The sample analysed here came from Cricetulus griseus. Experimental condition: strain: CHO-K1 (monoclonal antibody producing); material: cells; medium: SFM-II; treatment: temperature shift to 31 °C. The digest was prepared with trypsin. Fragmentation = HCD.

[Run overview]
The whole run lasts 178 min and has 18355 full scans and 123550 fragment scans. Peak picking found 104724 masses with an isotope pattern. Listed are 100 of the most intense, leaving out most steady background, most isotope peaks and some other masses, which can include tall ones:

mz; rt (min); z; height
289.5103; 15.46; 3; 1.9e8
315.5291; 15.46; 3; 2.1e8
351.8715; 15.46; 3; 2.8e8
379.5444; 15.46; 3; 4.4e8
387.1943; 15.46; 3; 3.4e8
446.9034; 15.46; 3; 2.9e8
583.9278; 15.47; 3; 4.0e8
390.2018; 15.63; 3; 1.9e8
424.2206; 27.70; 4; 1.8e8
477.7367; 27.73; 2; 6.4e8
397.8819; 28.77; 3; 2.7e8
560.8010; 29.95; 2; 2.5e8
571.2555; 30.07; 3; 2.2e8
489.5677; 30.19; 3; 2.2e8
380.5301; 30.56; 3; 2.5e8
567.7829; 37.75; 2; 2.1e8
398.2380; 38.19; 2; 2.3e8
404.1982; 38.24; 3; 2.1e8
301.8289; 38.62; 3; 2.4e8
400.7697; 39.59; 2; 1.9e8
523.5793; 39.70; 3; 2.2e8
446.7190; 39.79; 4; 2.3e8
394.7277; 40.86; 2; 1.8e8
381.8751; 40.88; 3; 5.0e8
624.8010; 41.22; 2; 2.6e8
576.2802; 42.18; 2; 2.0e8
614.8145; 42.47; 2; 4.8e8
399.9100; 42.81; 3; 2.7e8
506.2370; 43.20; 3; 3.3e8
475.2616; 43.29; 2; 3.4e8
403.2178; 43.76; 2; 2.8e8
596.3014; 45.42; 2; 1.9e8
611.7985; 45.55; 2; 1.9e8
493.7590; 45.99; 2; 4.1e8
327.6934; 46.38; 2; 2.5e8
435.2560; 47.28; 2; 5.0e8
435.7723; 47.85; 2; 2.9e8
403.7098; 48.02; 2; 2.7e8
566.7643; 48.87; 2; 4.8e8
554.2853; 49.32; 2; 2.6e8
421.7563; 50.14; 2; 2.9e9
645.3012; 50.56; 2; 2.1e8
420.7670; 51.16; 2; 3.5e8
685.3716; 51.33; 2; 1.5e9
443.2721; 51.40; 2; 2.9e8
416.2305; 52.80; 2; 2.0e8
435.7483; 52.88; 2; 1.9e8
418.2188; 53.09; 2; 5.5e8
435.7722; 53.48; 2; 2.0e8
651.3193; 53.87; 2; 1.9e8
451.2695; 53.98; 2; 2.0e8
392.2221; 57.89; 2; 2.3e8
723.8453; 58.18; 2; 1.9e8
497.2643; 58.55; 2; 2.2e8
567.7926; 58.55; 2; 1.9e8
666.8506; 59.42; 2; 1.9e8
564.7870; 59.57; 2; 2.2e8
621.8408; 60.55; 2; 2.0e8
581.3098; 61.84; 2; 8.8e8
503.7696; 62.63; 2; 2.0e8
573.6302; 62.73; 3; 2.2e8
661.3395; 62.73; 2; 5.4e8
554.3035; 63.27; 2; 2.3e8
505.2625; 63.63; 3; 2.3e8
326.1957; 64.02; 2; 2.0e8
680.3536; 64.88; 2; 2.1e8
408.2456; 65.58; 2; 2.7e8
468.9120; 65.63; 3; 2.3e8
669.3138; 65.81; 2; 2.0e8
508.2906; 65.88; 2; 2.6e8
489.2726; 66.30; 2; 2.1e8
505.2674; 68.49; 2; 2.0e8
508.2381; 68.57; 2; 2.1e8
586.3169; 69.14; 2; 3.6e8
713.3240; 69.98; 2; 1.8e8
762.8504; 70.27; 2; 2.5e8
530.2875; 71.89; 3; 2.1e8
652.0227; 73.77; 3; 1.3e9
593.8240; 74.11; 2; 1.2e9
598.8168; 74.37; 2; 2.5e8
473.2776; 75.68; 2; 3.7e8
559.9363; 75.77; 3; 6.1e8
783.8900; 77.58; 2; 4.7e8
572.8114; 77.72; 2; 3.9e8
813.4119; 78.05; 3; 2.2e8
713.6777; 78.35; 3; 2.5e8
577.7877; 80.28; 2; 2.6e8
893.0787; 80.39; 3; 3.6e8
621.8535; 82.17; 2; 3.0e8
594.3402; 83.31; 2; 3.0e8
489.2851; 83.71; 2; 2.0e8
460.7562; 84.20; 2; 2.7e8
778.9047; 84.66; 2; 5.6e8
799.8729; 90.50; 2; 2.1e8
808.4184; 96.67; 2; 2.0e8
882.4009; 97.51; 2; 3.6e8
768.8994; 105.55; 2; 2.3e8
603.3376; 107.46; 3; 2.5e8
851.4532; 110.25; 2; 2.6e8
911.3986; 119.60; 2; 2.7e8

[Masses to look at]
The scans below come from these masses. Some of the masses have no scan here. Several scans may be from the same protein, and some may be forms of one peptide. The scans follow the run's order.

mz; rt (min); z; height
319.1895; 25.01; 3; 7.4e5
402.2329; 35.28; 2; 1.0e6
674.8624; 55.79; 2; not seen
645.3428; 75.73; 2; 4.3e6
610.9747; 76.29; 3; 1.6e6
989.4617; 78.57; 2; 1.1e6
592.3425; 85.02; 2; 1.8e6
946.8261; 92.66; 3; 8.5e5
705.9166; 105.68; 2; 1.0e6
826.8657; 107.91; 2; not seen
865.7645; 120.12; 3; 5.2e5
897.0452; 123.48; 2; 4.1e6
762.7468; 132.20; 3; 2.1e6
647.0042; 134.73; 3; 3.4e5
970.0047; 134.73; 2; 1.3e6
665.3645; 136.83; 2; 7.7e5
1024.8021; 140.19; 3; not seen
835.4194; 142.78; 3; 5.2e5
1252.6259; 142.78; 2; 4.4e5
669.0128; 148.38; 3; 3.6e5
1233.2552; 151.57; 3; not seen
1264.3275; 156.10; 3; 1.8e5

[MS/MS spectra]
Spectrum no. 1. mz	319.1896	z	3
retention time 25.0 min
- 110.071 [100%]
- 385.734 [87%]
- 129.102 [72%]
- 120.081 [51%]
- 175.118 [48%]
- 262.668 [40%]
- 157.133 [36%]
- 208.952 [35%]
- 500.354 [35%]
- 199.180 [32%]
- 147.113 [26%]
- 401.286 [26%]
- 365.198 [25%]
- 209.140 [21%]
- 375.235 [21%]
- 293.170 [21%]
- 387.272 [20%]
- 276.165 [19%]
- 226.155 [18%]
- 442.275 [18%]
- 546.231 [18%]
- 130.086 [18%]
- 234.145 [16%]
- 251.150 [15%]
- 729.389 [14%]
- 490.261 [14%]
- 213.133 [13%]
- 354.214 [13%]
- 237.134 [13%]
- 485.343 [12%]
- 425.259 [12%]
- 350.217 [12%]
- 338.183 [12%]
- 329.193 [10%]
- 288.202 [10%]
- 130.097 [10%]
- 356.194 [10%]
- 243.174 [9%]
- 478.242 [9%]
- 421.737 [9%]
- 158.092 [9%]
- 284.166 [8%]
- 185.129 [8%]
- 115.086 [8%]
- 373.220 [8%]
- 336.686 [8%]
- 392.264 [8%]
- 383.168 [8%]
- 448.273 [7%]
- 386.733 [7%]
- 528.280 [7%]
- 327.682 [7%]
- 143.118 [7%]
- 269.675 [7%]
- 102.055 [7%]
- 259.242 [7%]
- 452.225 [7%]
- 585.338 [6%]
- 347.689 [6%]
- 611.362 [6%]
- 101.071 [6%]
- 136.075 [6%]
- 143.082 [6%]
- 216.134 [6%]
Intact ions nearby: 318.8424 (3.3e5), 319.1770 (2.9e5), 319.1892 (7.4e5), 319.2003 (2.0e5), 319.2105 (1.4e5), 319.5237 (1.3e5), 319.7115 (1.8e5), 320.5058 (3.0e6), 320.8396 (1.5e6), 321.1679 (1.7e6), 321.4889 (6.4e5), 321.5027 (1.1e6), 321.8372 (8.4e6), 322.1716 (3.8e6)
Possible sequences:
- LIGSHTISK 99%
From: E3 ubiquitin-protein ligase UBR4 isoform X2 (Ubr4, A0A9J7FF48)
Ion assignments:
ion	m/z
H immonium	110.07
y1-H2O	129.10
a2	199.18
y1	147.11
y7(2+)	365.20
y5(2+)	293.17
y1-NH3	130.09
y2	234.15
y7	729.39
y7-H2O(2+)	356.19
y8(2+)	421.74
y5-H2O(2+)	284.17
y6(2+)	336.69
GSHT internal	383.17
y4	448.27
y6-H2O(2+)	327.68
y5	585.34
y2-H2O	216.13

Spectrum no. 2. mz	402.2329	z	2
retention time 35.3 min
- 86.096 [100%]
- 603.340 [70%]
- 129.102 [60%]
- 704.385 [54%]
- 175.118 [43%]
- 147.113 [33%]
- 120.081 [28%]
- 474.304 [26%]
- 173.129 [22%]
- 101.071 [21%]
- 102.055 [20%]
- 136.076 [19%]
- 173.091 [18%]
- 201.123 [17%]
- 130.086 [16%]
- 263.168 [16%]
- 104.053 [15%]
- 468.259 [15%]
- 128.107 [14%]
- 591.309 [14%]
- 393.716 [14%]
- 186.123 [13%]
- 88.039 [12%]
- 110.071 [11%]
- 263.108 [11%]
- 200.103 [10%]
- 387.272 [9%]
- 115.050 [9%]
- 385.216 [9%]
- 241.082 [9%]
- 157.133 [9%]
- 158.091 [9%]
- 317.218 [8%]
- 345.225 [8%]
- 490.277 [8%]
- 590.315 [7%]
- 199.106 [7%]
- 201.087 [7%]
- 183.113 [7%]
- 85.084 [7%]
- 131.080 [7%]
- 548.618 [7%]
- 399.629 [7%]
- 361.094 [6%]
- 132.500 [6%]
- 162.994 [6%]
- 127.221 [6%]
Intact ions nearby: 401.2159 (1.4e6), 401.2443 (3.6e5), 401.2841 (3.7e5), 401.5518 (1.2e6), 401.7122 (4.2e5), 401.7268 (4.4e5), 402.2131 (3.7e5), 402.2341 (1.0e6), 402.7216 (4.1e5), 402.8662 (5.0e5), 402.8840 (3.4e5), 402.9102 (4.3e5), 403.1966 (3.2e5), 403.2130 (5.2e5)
Possible sequences:
- VTESLVR 98%
From: E3 ubiquitin-protein ligase UBR4 isoform X2 (Ubr4, A0A9J7FF48)
Ion assignments:
ion	m/z
L/I immonium	86.10
y5	603.34
y6	704.39
y1	175.12
y4	474.30
a2	173.13
E immonium	102.06
b2	201.12
precursor-NH3(2+)	393.72
y3	387.27
y1-NH3	158.09
b2-H2O	183.11

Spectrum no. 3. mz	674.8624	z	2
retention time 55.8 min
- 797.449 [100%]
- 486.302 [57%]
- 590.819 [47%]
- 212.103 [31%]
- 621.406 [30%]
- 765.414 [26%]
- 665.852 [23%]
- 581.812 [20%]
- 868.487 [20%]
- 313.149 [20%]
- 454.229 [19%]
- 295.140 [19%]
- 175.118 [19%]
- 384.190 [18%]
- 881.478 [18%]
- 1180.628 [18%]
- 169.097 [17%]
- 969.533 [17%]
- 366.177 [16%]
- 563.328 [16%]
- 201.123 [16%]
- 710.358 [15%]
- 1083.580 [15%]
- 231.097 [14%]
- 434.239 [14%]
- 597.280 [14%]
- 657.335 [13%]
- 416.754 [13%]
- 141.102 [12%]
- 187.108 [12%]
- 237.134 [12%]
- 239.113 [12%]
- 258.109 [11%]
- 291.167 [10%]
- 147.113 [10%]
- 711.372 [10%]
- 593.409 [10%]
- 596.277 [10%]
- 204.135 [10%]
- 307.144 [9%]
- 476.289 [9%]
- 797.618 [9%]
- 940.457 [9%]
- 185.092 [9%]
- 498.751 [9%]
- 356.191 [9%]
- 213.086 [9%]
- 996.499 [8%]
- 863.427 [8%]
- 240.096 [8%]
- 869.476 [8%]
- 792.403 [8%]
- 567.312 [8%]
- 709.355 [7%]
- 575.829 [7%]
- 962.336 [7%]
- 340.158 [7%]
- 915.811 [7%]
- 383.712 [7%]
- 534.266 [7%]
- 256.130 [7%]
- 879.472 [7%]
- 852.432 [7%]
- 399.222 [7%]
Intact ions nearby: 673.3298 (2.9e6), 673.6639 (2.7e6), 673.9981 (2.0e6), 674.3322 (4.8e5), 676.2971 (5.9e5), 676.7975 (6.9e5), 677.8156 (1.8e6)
Possible sequences:
- PAPNTAPVDPTLR 99%
From: Parafibromin (Cdc73, A0A8C2N0A2)
Ion assignments:
ion	m/z
y7	797.45
y4	486.30
y11(2+)	590.82
precursor-H2O(2+)	665.85
y11-H2O(2+)	581.81
y8	868.49
PNT internal	313.15
PNT-H2O internal	295.14
y1	175.12
APNT internal	384.19
y11	1180.63
b2	169.10
y9	969.53
y10	1083.58
a2	141.10
b9	863.43
b6-H2O	534.27

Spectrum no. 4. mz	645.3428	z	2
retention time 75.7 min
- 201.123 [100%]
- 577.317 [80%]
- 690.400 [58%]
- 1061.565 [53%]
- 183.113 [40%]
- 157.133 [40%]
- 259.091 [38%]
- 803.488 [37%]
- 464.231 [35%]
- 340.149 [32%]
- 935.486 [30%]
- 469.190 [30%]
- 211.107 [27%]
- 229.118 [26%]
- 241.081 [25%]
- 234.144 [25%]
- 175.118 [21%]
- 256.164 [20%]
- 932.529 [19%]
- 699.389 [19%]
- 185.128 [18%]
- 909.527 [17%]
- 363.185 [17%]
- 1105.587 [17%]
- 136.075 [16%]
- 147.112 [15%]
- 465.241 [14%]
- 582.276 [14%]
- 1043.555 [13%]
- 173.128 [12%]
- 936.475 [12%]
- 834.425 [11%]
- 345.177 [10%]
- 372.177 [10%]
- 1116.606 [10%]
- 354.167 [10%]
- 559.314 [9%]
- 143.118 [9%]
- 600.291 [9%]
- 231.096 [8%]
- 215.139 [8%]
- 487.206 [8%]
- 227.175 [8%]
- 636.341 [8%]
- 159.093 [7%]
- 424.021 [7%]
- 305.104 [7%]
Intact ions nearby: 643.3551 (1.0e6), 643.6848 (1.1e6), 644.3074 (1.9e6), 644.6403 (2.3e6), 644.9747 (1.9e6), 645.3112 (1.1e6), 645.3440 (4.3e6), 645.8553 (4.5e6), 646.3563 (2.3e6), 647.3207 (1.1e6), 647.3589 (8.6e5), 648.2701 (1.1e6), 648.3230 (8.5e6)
Possible sequences:
- EVEELILTESK 99%
From: Apoptosis inhibitor 5 (Api5, A0A9J7G9F8)
Ion assignments:
ion	m/z
a2	201.12
y5	577.32
y6	690.40
y9	1061.57
EE internal	259.09
y7	803.49
y4	464.23
b3-H2O	340.15
b4-H2O	469.19
b2-H2O	211.11
b2	229.12
EE-H2O internal	241.08
y2	234.14
y8	932.53
y3	363.19
y1	147.11
b5-H2O	582.28
y9-H2O	1043.56
y3-H2O	345.18
EEL internal	372.18
EEL-H2O internal	354.17
y5-H2O	559.31
b5	600.29
TE internal	231.10
LT internal	215.14
b4	487.21
LI internal	227.18
precursor-H2O(2+)	636.34

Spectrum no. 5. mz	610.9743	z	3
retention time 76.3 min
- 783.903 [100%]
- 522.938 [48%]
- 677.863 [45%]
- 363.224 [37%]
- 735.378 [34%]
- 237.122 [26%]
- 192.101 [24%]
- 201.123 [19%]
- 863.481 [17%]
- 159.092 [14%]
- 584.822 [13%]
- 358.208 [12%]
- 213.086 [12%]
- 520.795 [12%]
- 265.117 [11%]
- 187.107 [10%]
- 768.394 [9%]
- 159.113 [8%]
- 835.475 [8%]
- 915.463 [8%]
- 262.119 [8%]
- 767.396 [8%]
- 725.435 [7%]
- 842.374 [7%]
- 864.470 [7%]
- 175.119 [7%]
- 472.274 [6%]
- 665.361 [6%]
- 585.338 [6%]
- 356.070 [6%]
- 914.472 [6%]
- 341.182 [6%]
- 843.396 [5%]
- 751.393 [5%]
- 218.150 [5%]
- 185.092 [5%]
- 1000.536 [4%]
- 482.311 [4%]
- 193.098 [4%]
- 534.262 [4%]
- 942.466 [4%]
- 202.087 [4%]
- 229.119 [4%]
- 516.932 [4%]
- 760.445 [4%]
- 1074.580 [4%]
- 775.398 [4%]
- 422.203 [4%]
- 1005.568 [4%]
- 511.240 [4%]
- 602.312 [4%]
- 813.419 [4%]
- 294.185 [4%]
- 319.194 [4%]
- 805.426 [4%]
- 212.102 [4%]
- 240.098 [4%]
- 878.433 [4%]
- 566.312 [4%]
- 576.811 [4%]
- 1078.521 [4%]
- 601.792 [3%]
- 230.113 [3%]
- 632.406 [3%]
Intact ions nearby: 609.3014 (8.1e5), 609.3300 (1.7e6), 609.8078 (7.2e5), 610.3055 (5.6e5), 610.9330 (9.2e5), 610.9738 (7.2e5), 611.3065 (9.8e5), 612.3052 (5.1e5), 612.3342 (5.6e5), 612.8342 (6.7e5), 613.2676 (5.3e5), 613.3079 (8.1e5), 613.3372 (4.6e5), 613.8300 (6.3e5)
Possible sequences:
- YTPDWQSLDSRPLPR 99%
From: Alpha-L-fucosidase (Fuca1, G3HMV7)
Ion assignments:
ion	m/z
y13(2+)	783.90
y13(3+)	522.94
y11(2+)	677.86
y6(2+)	363.22
y12(2+)	735.38
a2	237.12
SL internal	201.12
W immonium	159.09
y10(2+)	584.82
PD internal	213.09
y9(2+)	520.80
b2	265.12
y6	725.44
y1	175.12
PD-CO internal	185.09
y4	482.31
LD internal	229.12
y13-NH3(2+)	775.40

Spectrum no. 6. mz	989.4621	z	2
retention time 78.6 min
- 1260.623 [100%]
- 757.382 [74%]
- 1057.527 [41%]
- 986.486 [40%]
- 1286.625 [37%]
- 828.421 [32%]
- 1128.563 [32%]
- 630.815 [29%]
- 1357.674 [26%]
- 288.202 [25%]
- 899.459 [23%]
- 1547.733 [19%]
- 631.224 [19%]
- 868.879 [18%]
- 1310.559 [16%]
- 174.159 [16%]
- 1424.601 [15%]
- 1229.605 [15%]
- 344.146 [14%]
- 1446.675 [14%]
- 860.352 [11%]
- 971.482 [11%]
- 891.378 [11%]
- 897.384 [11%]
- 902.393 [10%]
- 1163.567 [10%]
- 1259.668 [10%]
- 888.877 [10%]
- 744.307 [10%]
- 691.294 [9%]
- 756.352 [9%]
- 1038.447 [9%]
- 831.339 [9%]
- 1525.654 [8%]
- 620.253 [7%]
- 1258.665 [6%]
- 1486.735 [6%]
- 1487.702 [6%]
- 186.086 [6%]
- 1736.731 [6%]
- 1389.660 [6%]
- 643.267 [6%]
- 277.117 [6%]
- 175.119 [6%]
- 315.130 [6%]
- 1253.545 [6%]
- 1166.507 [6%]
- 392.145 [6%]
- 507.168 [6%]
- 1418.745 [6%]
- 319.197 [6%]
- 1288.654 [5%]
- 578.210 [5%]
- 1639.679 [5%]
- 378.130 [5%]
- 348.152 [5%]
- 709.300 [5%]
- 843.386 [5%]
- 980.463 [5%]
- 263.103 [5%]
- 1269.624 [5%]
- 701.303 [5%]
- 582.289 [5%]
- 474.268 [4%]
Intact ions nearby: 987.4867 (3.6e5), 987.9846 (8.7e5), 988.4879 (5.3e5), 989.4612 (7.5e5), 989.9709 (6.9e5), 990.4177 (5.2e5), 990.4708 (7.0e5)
Possible sequences:
- LDDFEAGTAASAAPGEADLR selected as M+1 99%
From: FAS-associated death domain protein (Fadd, G3HQ71)
Ion assignments:
ion	m/z
y7	757.38
y11	1057.53
y10	986.49
y14	1286.63
y8	828.42
y12	1128.56
y15	1357.67
y2	288.20
y9	899.46
y13	1229.61
b3	344.15
b9-H2O	902.39
b6	691.29
b8-H2O	831.34
b5	620.25
FE internal	277.12
y1	175.12
DFE internal	392.15
DDFE internal	507.17
DDF internal	378.13
FEA internal	348.15
precursor-NH3(2+)	980.46
DF internal	263.10
y14-NH3	1269.62
y4	474.27

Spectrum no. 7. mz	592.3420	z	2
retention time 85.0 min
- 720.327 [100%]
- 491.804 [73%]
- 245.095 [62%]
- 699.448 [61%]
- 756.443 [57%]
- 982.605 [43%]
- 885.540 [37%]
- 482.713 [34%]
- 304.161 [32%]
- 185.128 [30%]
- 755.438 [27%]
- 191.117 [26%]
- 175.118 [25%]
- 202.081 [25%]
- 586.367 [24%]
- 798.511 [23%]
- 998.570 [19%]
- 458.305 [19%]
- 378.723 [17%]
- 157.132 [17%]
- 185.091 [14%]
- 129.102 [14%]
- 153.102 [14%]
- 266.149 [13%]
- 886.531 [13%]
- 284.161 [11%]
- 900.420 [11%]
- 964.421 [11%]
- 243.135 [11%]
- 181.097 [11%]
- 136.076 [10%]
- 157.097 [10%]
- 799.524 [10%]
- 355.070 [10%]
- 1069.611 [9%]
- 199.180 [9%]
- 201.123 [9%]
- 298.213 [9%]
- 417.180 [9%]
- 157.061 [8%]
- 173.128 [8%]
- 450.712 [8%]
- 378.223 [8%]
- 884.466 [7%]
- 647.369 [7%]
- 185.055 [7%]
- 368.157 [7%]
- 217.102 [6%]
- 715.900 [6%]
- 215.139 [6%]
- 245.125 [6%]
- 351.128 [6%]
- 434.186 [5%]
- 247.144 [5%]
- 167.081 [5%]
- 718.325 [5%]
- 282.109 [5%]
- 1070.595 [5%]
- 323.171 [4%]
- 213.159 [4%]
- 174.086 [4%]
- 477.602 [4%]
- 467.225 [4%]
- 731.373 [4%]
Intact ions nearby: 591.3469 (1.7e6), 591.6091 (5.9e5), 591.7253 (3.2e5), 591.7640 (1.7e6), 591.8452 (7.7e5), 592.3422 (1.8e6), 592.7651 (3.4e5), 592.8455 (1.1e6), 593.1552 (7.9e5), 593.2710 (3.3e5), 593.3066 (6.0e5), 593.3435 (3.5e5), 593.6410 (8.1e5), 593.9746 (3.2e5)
Possible sequences:
- SNPSVLQGLLR 99%
From: E3 ubiquitin-protein ligase UBR4 isoform X2 (Ubr4, A0A9J7FF48)
Ion assignments:
ion	m/z
y9(2+)	491.80
y6	699.45
y9	982.61
y8	885.54
y1	175.12
b2	202.08
y5	586.37
y7	798.51
y4	458.31
PSV-H2O internal	266.15
PSV internal	284.16
b2-NH3	185.06
b4-H2O	368.16
b3-NH3	282.11
a2	174.09
b5-H2O	467.23

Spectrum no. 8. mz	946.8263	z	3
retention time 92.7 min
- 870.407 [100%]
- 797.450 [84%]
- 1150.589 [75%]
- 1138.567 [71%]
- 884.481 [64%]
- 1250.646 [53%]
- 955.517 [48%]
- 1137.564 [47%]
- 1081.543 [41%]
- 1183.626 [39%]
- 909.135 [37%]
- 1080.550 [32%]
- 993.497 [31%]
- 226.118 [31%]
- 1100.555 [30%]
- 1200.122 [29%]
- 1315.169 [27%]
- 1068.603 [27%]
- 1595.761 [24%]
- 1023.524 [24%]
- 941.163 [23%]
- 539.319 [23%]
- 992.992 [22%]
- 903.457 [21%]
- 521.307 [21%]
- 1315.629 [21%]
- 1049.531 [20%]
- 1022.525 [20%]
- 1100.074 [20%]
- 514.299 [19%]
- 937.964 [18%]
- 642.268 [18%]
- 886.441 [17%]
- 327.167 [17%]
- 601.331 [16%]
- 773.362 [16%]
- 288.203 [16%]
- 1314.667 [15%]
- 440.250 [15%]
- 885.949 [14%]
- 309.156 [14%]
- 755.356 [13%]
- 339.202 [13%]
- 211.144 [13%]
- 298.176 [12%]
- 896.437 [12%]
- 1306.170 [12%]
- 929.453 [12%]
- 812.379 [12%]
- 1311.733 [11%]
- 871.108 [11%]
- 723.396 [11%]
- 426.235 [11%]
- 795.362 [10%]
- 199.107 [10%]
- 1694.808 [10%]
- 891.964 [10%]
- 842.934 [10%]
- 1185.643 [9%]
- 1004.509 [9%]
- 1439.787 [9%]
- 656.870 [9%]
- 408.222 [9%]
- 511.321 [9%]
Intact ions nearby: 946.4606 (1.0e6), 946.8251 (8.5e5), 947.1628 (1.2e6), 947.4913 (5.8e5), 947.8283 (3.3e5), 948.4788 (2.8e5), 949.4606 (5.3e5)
Possible sequences:
- LPQTVTTLSDVEDQKDLASPVSPELR 99%
From: E3 ubiquitin-protein ligase UBR4 isoform X2 (Ubr4, A0A9J7FF48)
Ion assignments:
ion	m/z
y7	797.45
y21(2+)	1150.59
y8	884.48
y23(2+)	1250.65
y9	955.52
y11	1183.63
y25(3+)	909.14
y18(2+) M+1	993.50
PQ internal	226.12
y22(2+)	1200.12
y24(2+) M+1	1315.17
y10	1068.60
precursor-NH3(3+)	941.16
b5	539.32
y18(2+)	992.99
b5-H2O	521.31
y19(2+)	1049.53
y20(2+)	1100.07
y4	514.30
PQT internal	327.17
y5	601.33
y2	288.20
y24(2+)	1314.67
b4	440.25
b16(2+)	885.95
PQT-H2O internal	309.16
b3	339.20
b2	211.14
y24-NH3(2+)	1306.17
y12	1311.73
b7-H2O	723.40
PQTV internal	426.24
y16(2+)	891.96
y13	1439.79
a5	511.32

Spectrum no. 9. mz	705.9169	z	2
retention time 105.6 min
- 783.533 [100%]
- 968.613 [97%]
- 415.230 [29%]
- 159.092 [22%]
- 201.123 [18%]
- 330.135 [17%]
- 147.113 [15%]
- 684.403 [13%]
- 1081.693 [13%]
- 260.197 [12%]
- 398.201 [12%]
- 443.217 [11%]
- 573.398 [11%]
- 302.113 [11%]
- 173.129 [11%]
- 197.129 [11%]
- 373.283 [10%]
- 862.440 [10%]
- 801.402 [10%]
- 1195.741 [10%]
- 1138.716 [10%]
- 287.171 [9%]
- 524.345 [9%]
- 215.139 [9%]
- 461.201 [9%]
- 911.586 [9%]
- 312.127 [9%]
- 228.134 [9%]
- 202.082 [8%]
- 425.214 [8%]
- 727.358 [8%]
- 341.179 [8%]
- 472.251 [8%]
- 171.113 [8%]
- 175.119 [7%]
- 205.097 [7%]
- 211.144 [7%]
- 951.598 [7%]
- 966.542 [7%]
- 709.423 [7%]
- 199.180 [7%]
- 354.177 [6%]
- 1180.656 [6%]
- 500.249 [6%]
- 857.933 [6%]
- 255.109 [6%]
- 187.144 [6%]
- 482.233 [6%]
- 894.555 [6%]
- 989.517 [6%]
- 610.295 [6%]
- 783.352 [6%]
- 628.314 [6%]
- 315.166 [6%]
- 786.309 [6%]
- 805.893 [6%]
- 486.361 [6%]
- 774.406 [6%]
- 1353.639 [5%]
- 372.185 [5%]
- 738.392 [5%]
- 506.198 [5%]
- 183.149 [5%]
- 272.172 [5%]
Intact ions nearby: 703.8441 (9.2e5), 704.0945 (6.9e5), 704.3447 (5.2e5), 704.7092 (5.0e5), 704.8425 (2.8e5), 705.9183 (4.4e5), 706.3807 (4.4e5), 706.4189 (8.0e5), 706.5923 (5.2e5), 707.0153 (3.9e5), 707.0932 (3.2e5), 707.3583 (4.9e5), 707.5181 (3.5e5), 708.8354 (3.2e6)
Possible sequences:
- GASGGIGQPLSLLLK 99%
From: Malate dehydrogenase (Mdh2, A0A8C2MYN1)
Ion assignments:
ion	m/z
y7	783.53
y9	968.61
a6	415.23
LS internal	201.12
b5	330.14
y1	147.11
y10	1081.69
y2	260.20
b6	443.22
y5	573.40
LS-CO internal	173.13
y3	373.28
y12	1195.74
y11	1138.72
PLSLL internal	524.35
y8	911.59
b5-H2O	312.13
GGI internal	228.13
SGG internal	202.08
b6-H2O	425.21
a7	472.25
GI internal	171.11
PL internal	211.14
y9-NH3	951.60
b7	500.25
b4-H2O	255.11
b7-H2O	482.23
y8-NH3	894.56
b8-H2O	610.30
b8	628.31
SGGI internal	315.17
y4	486.36
PL-CO internal	183.15

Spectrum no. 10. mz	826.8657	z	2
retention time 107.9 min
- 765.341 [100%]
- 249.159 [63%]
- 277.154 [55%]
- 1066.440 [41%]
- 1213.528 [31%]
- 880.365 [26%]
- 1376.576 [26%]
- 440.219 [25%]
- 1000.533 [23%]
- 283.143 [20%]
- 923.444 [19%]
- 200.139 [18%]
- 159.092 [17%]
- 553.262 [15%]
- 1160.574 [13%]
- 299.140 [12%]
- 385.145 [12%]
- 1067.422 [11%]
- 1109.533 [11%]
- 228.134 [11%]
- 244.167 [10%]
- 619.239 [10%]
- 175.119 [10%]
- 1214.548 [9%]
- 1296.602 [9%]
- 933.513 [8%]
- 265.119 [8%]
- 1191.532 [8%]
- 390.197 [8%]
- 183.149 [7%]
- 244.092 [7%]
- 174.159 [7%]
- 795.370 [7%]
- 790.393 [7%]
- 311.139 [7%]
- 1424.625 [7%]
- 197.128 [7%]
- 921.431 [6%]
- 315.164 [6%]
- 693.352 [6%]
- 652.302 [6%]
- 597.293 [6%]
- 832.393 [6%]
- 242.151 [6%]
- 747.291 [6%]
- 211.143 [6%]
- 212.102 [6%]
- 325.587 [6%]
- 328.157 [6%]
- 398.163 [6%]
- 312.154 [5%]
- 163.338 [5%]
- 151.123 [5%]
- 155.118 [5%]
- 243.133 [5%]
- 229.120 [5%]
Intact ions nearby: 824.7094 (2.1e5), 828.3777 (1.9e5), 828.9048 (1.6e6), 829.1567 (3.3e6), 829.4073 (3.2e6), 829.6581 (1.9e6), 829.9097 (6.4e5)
Possible sequences:
- LYYFWDPDYQDK 99%
From: single-stranded DNA cytosine deaminase (Apobec3b, G3I2J2)
Ion assignments:
ion	m/z
y6	765.34
a2	249.16
b2	277.15
y8	1066.44
y9	1213.53
y7	880.37
y10	1376.58
b3	440.22
YF-CO internal	283.14
W immonium	159.09
y4	553.26
PDYQD internal	619.24
y3	390.20
QD internal	244.09
YF internal	311.14

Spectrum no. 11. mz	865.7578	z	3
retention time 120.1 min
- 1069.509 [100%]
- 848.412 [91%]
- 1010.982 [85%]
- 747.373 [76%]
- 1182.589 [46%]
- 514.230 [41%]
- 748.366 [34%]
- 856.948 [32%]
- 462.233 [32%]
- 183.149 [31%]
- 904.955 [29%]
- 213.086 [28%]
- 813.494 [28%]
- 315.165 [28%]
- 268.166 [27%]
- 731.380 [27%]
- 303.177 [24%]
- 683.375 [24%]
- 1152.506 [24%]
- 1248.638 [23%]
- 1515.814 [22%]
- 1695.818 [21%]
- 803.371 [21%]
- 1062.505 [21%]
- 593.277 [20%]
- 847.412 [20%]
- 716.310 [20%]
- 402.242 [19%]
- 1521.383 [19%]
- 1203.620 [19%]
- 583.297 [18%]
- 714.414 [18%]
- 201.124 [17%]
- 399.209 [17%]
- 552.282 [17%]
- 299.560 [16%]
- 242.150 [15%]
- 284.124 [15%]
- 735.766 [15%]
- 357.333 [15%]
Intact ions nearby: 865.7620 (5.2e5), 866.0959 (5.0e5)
Possible sequences:
- LSNFLPDLPGMIDLPGSHDNSSLR 90%
From: Mediator of RNA polymerase II transcription subunit 19 (Med19, G3HRH5)
Ion assignments:
ion	m/z
y10	1069.51
y16(2+)	848.41
y11	1182.59
PGMID internal	514.23
b4	462.23
y17(2+)	904.96
b3	315.17
LPG internal	268.17
y16	1695.82
b2	201.12
LPGM internal	399.21

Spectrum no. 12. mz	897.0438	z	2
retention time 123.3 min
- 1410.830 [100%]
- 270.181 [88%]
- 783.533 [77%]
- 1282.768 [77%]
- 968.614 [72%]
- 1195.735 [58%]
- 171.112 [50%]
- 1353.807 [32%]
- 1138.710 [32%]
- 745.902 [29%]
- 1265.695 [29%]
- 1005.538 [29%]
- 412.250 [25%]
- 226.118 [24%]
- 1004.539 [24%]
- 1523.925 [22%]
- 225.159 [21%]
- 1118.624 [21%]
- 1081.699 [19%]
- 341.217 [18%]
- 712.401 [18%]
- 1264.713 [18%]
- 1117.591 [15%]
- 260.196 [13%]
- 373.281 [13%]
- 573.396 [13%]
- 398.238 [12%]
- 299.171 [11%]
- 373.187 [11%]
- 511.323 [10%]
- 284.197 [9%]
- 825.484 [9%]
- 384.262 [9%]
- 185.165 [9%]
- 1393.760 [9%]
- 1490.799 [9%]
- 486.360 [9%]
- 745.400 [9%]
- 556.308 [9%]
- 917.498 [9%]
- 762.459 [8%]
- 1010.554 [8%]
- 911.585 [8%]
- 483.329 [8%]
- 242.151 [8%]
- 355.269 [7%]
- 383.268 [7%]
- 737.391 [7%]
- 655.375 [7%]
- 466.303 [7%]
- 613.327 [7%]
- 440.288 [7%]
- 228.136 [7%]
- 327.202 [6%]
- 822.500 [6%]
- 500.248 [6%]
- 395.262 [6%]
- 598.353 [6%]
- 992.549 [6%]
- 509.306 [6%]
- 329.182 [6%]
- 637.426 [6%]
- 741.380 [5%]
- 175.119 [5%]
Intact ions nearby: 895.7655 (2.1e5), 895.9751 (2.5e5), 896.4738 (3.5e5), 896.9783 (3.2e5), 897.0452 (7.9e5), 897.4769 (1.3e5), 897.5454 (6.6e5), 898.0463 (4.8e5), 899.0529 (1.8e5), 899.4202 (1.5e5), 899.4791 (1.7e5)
Compared with scan 9, the neutral mass is about 382.25 Da heavier. The peaks in common include that scan's y4, y5, y7, y8, y9, y10, y11 and y12. Shifted by that mass: that scan's b5 to 712.40 (b9 here), b6 to 825.48 (b10 here), b8 to 1010.55 (b12 here).
Possible sequences:
- VAVLGASGGIGQPLSLLLK 99%
From: Malate dehydrogenase (Mdh2, A0A8C2MYN1)
Ion assignments:
ion	m/z
y15	1410.83
b3	270.18
y7	783.53
y13	1282.77
y9	968.61
y12	1195.74
b2	171.11
y14	1353.81
y11	1138.71
QP internal	226.12
y16	1523.93
y10	1081.70
AVLG internal	341.22
b9	712.40
y2	260.20
y3	373.28
y5	573.40
IGQ internal	299.17
b6	511.32
AVL internal	284.20
b10	825.48
y4	486.36
y16(2+)	762.46
b12	1010.55
y8	911.59
a6	483.33
LGA internal	242.15
y3-H2O	355.27
b4	383.27
b8	655.38
b5	440.29
GGI internal	228.14
b7	598.35
b12-H2O	992.55
LGAS internal	329.18
PLSLLL internal	637.43

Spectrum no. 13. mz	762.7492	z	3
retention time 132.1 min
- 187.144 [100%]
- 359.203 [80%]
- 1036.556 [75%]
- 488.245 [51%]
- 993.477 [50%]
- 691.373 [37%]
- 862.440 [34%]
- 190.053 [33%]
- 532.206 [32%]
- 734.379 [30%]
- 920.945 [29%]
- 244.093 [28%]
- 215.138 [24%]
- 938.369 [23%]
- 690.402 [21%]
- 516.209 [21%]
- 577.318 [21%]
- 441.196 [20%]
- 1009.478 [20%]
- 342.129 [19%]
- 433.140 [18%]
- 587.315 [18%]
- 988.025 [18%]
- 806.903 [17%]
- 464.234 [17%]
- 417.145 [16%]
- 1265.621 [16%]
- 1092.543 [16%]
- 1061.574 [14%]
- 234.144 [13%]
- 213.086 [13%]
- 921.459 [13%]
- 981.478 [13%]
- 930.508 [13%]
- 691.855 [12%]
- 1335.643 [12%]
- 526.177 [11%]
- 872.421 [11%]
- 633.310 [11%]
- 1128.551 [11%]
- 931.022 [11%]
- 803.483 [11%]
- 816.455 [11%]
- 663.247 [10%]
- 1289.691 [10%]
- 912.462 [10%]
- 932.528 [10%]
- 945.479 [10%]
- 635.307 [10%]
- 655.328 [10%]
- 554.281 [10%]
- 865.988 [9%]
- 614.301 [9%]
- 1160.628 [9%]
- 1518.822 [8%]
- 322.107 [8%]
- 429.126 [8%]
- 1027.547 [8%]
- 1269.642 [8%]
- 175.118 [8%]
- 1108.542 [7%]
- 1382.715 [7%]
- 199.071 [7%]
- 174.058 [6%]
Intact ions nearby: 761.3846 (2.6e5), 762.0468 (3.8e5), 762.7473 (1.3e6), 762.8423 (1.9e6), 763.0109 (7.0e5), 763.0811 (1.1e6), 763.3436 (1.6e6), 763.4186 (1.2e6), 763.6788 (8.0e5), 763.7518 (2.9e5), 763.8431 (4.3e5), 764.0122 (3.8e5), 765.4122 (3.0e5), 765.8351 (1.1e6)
Against scan 4, this peptide measures about 996.55 Da heavier. The peaks in common include scan 4's y2, y4, y5, y6, y7, y8 and y9.
Possible sequences:
- TLPDEVLTKEVEELILTESK 99%
From: Apoptosis inhibitor 5 (Api5, A0A9J7G9F8)
Ion assignments:
ion	m/z
a2	187.14
y18(2+)	1036.56
y18(3+)	691.37
b2	215.14
y6	690.40
y5	577.32
PDEV internal	441.20
PDE internal	342.13
y17(2+)	988.03
y4	464.23
y9	1061.57
y2	234.14
y16(2+)	930.51
y7	803.48
y14(2+)	816.46
y11	1289.69
y8	932.53
b6	655.33
PDEVL internal	554.28
y15(2+)	865.99
y10	1160.63
y13	1518.82
y18-H2O(2+)	1027.55

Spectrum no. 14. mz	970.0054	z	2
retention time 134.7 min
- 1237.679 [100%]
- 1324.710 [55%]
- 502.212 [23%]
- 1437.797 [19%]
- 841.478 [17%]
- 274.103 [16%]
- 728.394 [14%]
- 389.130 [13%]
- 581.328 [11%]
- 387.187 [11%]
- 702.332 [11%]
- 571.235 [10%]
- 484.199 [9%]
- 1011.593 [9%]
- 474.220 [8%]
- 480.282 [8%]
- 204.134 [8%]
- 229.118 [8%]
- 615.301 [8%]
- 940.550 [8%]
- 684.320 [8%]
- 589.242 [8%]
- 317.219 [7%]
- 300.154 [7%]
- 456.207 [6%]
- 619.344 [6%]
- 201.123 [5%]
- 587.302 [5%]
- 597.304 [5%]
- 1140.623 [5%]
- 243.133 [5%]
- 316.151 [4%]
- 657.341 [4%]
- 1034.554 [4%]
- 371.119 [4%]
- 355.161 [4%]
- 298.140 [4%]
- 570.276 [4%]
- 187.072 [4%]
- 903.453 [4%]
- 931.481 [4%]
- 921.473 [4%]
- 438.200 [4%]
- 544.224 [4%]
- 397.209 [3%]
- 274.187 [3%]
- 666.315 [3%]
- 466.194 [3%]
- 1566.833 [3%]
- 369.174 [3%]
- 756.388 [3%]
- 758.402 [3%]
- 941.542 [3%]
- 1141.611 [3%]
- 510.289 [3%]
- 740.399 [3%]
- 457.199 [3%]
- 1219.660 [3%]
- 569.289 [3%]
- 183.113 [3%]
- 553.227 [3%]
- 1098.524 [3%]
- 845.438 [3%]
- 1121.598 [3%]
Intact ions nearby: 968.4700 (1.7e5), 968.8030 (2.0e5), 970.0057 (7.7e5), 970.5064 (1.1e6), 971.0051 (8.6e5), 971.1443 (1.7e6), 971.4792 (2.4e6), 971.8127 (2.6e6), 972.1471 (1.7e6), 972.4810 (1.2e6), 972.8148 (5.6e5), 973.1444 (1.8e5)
Possible sequences:
- LDSGELSPEAVLFTYLGK 99%
From: Fatty-acid amide hydrolase 1 (Faah, G3GYM8)
Ion assignments:
ion	m/z
y11	1237.68
y12	1324.71
b5	502.21
y13	1437.80
y7	841.48
SGE internal	274.10
y6	728.39
DSGE internal	389.13
y5	581.33
SGEL internal	387.19
b7	702.33
b5-H2O	484.20
y9	1011.59
a5	474.22
y4	480.28
y2	204.13
b2	229.12
b6	615.30
y8	940.55
b7-H2O	684.32
y3	317.22
GEL internal	300.15
y11(2+)	619.34
a2	201.12
a6	587.30
y10	1140.62
EL internal	243.13
b3	316.15
b4-H2O	355.16
b3-H2O	298.14
GE internal	187.07
PEAV internal	397.21
y14	1566.83
PEAVL internal	510.29
y11-H2O	1219.66
b11	1098.52

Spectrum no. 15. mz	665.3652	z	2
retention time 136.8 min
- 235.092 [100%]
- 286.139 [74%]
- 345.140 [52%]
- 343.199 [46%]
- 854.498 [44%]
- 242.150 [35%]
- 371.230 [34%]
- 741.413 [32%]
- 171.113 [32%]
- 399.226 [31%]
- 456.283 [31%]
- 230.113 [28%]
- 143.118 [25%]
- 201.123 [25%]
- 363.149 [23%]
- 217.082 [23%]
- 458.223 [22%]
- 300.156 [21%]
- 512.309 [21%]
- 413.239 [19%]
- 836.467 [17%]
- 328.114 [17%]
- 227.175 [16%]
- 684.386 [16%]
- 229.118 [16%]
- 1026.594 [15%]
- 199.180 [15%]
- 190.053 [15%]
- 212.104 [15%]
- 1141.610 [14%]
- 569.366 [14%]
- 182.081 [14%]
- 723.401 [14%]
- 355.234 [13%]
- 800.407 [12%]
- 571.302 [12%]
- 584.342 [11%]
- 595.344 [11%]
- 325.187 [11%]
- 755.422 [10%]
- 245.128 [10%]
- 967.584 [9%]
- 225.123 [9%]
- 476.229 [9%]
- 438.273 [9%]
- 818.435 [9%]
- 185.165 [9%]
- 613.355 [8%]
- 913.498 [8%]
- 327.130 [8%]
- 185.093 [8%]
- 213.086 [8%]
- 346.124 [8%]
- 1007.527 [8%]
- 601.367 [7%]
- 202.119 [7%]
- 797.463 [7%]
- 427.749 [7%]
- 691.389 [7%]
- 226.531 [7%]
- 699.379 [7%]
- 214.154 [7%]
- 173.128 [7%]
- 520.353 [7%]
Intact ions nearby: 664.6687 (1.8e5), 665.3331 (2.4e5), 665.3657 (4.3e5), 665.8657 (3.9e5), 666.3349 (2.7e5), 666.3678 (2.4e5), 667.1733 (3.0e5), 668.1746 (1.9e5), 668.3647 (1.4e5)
Possible sequences:
- VADILTQLLQTD 99%
From: Apoptosis inhibitor 5 (Api5, A0A9J7G9F8)
Ion assignments:
ion	m/z
y2	235.09
b3	286.14
y3-H2O	345.14
LTQ internal	343.20
b8	854.50
QL internal	242.15
a4	371.23
b7	741.41
b2	171.11
b4	399.23
ILTQ internal	456.28
TQ internal	230.11
a2	143.12
DI-CO internal	201.12
y3	363.15
y2-H2O	217.08
y4-H2O	458.22
ADI internal	300.16
b5	512.31
ADIL internal	413.24
IL internal	227.18
DI internal	229.12
y9-H2O	1026.59
IL-CO internal	199.18
TQ-H2O internal	212.10
y10-H2O	1141.61
b7-H2O	723.40
QLL internal	355.23
y7-H2O	800.41
y5-H2O	571.30
b6-H2O	595.34
LTQ-H2O internal	325.19
b9	967.58
y4	476.23
y7	818.44
b6	613.36
y8-H2O	913.50
y3-NH3	346.12
TQ-CO internal	202.12
QL-CO internal	214.15

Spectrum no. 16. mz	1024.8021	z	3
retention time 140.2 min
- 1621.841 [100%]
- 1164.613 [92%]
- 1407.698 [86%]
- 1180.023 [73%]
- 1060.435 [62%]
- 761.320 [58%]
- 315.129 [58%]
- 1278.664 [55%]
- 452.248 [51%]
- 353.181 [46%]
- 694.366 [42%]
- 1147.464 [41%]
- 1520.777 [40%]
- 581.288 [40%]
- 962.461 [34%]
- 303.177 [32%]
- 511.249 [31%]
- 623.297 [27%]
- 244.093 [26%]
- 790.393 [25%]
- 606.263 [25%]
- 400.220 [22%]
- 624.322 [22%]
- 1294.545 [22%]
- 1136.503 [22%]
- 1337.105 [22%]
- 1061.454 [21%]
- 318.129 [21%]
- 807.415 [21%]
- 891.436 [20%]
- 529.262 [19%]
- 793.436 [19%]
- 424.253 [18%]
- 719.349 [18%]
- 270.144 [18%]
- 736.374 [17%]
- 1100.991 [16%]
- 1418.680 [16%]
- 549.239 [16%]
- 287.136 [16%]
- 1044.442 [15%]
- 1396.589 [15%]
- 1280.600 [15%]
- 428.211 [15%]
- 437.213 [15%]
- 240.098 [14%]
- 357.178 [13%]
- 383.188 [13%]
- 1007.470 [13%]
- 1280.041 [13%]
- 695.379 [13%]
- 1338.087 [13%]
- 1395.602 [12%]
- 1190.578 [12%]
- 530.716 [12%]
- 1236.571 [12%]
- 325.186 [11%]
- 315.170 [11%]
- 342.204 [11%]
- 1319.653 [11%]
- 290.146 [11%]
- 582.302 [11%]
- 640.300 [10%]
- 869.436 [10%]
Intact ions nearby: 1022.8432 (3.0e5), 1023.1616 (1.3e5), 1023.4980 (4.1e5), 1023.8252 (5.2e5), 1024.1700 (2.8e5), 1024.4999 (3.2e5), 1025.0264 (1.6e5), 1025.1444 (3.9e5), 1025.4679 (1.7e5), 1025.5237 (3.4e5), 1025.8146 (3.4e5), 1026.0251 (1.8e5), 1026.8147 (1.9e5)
Possible sequences:
- [Gln->pyro-Glu]-QQLVELVAEQADLEQTFSPSDPDC[Carbamidomethyl]VDR 99%
From: Apoptosis inhibitor 5 (Api5, A0A9J7G9F8)
Ion assignments:
ion	m/z
y9	1060.44
y6	761.32
QAD internal	315.13
b4	452.25
b3	353.18
b6	694.37
y10	1147.46
b5	581.29
y11	1294.55
b7	793.44
a4	424.25
y4	549.24
VAEQ internal	428.21
b2	240.10
y12	1395.60
y9(2+)	530.72
a3	325.19
y2	290.15

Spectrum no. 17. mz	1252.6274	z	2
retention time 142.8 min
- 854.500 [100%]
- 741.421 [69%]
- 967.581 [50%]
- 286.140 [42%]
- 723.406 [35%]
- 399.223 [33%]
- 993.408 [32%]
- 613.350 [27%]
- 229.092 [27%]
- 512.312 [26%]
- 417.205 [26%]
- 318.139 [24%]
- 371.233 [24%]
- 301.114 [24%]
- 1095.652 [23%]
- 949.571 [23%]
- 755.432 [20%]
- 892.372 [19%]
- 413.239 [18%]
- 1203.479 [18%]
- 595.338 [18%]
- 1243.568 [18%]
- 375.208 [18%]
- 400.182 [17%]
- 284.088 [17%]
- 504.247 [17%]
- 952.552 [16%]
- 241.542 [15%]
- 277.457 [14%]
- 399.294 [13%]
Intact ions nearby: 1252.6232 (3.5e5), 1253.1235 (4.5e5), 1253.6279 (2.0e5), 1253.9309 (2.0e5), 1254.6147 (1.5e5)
Relative to scan 15, this peptide measures about 1174.52 Da heavier. Recurring here: scan 15's b3, b4, b5, b6, b7, b8 and b9.
Possible sequences:
- VADILTQLLQTDDSAEFNLVNNA 90%
From: Apoptosis inhibitor 5 (Api5, A0A9J7G9F8)
Ion assignments:
ion	m/z
b8	854.50
b7	741.42
b9	967.58
b3	286.14
b7-H2O	723.41
b4	399.22
b6	613.35
NN internal	229.09
b5	512.31
y4	417.21
y3	318.14
y3-NH3	301.11
b10	1095.65
b9-H2O	949.57
ADIL internal	413.24
b6-H2O	595.34
y4-NH3	400.18
EFNL internal	504.25

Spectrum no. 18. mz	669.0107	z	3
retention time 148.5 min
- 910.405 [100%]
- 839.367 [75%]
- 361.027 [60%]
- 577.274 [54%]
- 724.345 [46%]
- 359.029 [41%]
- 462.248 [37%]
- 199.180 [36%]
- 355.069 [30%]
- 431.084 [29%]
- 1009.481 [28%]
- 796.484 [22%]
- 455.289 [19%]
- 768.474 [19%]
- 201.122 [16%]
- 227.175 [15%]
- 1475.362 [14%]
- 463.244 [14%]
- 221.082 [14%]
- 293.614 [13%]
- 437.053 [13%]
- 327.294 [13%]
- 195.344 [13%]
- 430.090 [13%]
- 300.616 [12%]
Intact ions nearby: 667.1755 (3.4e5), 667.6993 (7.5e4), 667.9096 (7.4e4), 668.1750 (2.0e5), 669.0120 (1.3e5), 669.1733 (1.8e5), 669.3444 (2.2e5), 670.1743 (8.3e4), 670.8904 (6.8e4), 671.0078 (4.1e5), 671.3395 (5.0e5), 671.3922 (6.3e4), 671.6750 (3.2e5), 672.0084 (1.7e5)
Possible sequences:
- ILLDLVEEAVADFDACIR 99%
From: Mitochondrial import receptor subunit TOM70 (A0A8C2L7S6)
Ion assignments:
ion	m/z
y8	910.41
y7	839.37
y5	577.27
y6	724.35
y4	462.25
a2	199.18
y9	1009.48
b7	796.48
b4	455.29
b2	227.18

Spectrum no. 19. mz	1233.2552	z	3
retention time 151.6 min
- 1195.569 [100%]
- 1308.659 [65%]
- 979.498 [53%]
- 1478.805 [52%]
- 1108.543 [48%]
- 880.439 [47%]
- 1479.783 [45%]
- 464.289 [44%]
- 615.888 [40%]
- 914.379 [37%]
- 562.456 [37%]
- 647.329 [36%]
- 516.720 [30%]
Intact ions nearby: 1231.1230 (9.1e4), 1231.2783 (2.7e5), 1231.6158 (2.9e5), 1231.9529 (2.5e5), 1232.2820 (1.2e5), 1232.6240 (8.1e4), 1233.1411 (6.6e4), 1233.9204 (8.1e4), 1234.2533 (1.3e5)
Possible sequences:
- TFQEEFMPVETFSEFLDAAGLLSEVTDAEGFLK 60%
- other 40%
From: E3 ubiquitin-protein ligase UBR4 isoform X2 (Ubr4, A0A9J7FF48), if the peptide is right
Ion assignments:
ion	m/z
y11	1195.57
y12	1308.66
y9	979.50
y10	1108.54
y8	880.44
y4	464.29
y6-NH3	647.33

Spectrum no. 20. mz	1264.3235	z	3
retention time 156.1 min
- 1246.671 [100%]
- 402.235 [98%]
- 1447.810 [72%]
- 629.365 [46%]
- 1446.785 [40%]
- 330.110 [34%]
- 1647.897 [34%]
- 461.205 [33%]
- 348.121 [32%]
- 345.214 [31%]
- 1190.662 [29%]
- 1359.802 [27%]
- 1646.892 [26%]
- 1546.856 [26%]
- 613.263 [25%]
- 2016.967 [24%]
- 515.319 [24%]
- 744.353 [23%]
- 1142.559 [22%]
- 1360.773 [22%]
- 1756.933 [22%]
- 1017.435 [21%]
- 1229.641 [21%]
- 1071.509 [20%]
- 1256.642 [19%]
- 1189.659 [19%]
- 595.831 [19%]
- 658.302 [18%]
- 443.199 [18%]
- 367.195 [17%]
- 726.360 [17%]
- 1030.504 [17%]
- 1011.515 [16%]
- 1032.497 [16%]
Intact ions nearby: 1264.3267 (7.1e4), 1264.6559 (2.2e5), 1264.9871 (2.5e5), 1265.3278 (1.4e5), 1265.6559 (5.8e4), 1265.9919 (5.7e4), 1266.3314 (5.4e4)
Possible sequences:
- DMTLSTIASEQEIIEELIQTVSLGGNYLLNIGPTK 90%
From: Alpha-L-fucosidase (Fuca1, G3HMV7)
Ion assignments:
ion	m/z
y12	1246.67
y4	402.24
y6	629.37
y14	1446.79
b3-H2O	330.11
y16 M+1	1647.90
b4	461.21
b3	348.12
y3	345.21
y16	1646.89
b18	2016.97
y5	515.32
b7-H2O	744.35
y17-H2O	1756.93
y12-NH3	1229.64
y11	1189.66
b4-H2O	443.20

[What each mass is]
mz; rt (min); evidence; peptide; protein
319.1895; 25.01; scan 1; LIGSHTISK; Ubr4
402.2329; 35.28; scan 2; VTESLVR; Ubr4
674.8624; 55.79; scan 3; PAPNTAPVDPTLR; Cdc73
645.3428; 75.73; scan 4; EVEELILTESK; Api5
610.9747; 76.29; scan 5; YTPDWQSLDSRPLPR; Fuca1
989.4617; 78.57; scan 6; LDDFEAGTAASAAPGEADLR selected as M+1; Fadd
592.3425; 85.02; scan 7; SNPSVLQGLLR; Ubr4
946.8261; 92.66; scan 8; LPQTVTTLSDVEDQKDLASPVSPELR; Ubr4
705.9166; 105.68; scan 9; GASGGIGQPLSLLLK; Mdh2
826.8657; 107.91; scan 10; LYYFWDPDYQDK; Apobec3b
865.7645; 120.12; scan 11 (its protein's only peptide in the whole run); LSNFLPDLPGMIDLPGSHDNSSLR; Med19 (rests on one peptide)
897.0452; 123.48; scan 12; VAVLGASGGIGQPLSLLLK; Mdh2
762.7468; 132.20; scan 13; TLPDEVLTKEVEELILTESK; Api5
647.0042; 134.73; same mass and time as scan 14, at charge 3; LDSGELSPEAVLFTYLGK; Faah
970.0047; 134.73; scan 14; LDSGELSPEAVLFTYLGK; Faah
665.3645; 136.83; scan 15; VADILTQLLQTD; Api5
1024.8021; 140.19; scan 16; [Gln->pyro-Glu]-QQLVELVAEQADLEQTFSPSDPDC[Carbamidomethyl]VDR; Api5
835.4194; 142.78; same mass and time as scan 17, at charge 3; VADILTQLLQTDDSAEFNLVNNA; Api5
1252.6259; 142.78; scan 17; VADILTQLLQTDDSAEFNLVNNA; Api5
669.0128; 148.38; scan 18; ILLDLVEEAVADFDACIR; Mitochondrial import receptor subunit TOM70 (A0A8C2L7S6)
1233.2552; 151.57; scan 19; TFQEEFMPVETFSEFLDAAGLLSEVTDAEGFLK (uncertain); Ubr4, if the peptide is right
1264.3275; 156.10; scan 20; DMTLSTIASEQEIIEELIQTVSLGGNYLLNIGPTK; Fuca1

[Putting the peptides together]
- Scans 1, 2, 7 and 8: 4 peptides of E3 ubiquitin-protein ligase UBR4 isoform X2 (Ubr4, A0A9J7FF48). These scans cover residues 160-185, 1751-1757, 3603-3611 and 4658-4668 of its 5233 residues. Scan 19 may belong here too.
- Scans 4, 13, 15, 16 and 17: 5 peptides of Apoptosis inhibitor 5 (Api5, A0A9J7G9F8). These scans cover residues 98-120, 161-180 and 211-237 of its 524 residues.
- Scans 5 and 20: 2 peptides of Alpha-L-fucosidase (Fuca1, G3HMV7). These scans cover residues 33-47 and 305-339 of its 462 residues.
- Scans 9 and 12: 2 peptides of Malate dehydrogenase (Mdh2, A0A8C2MYN1). These scans cover residues 27-45 of its 338 residues.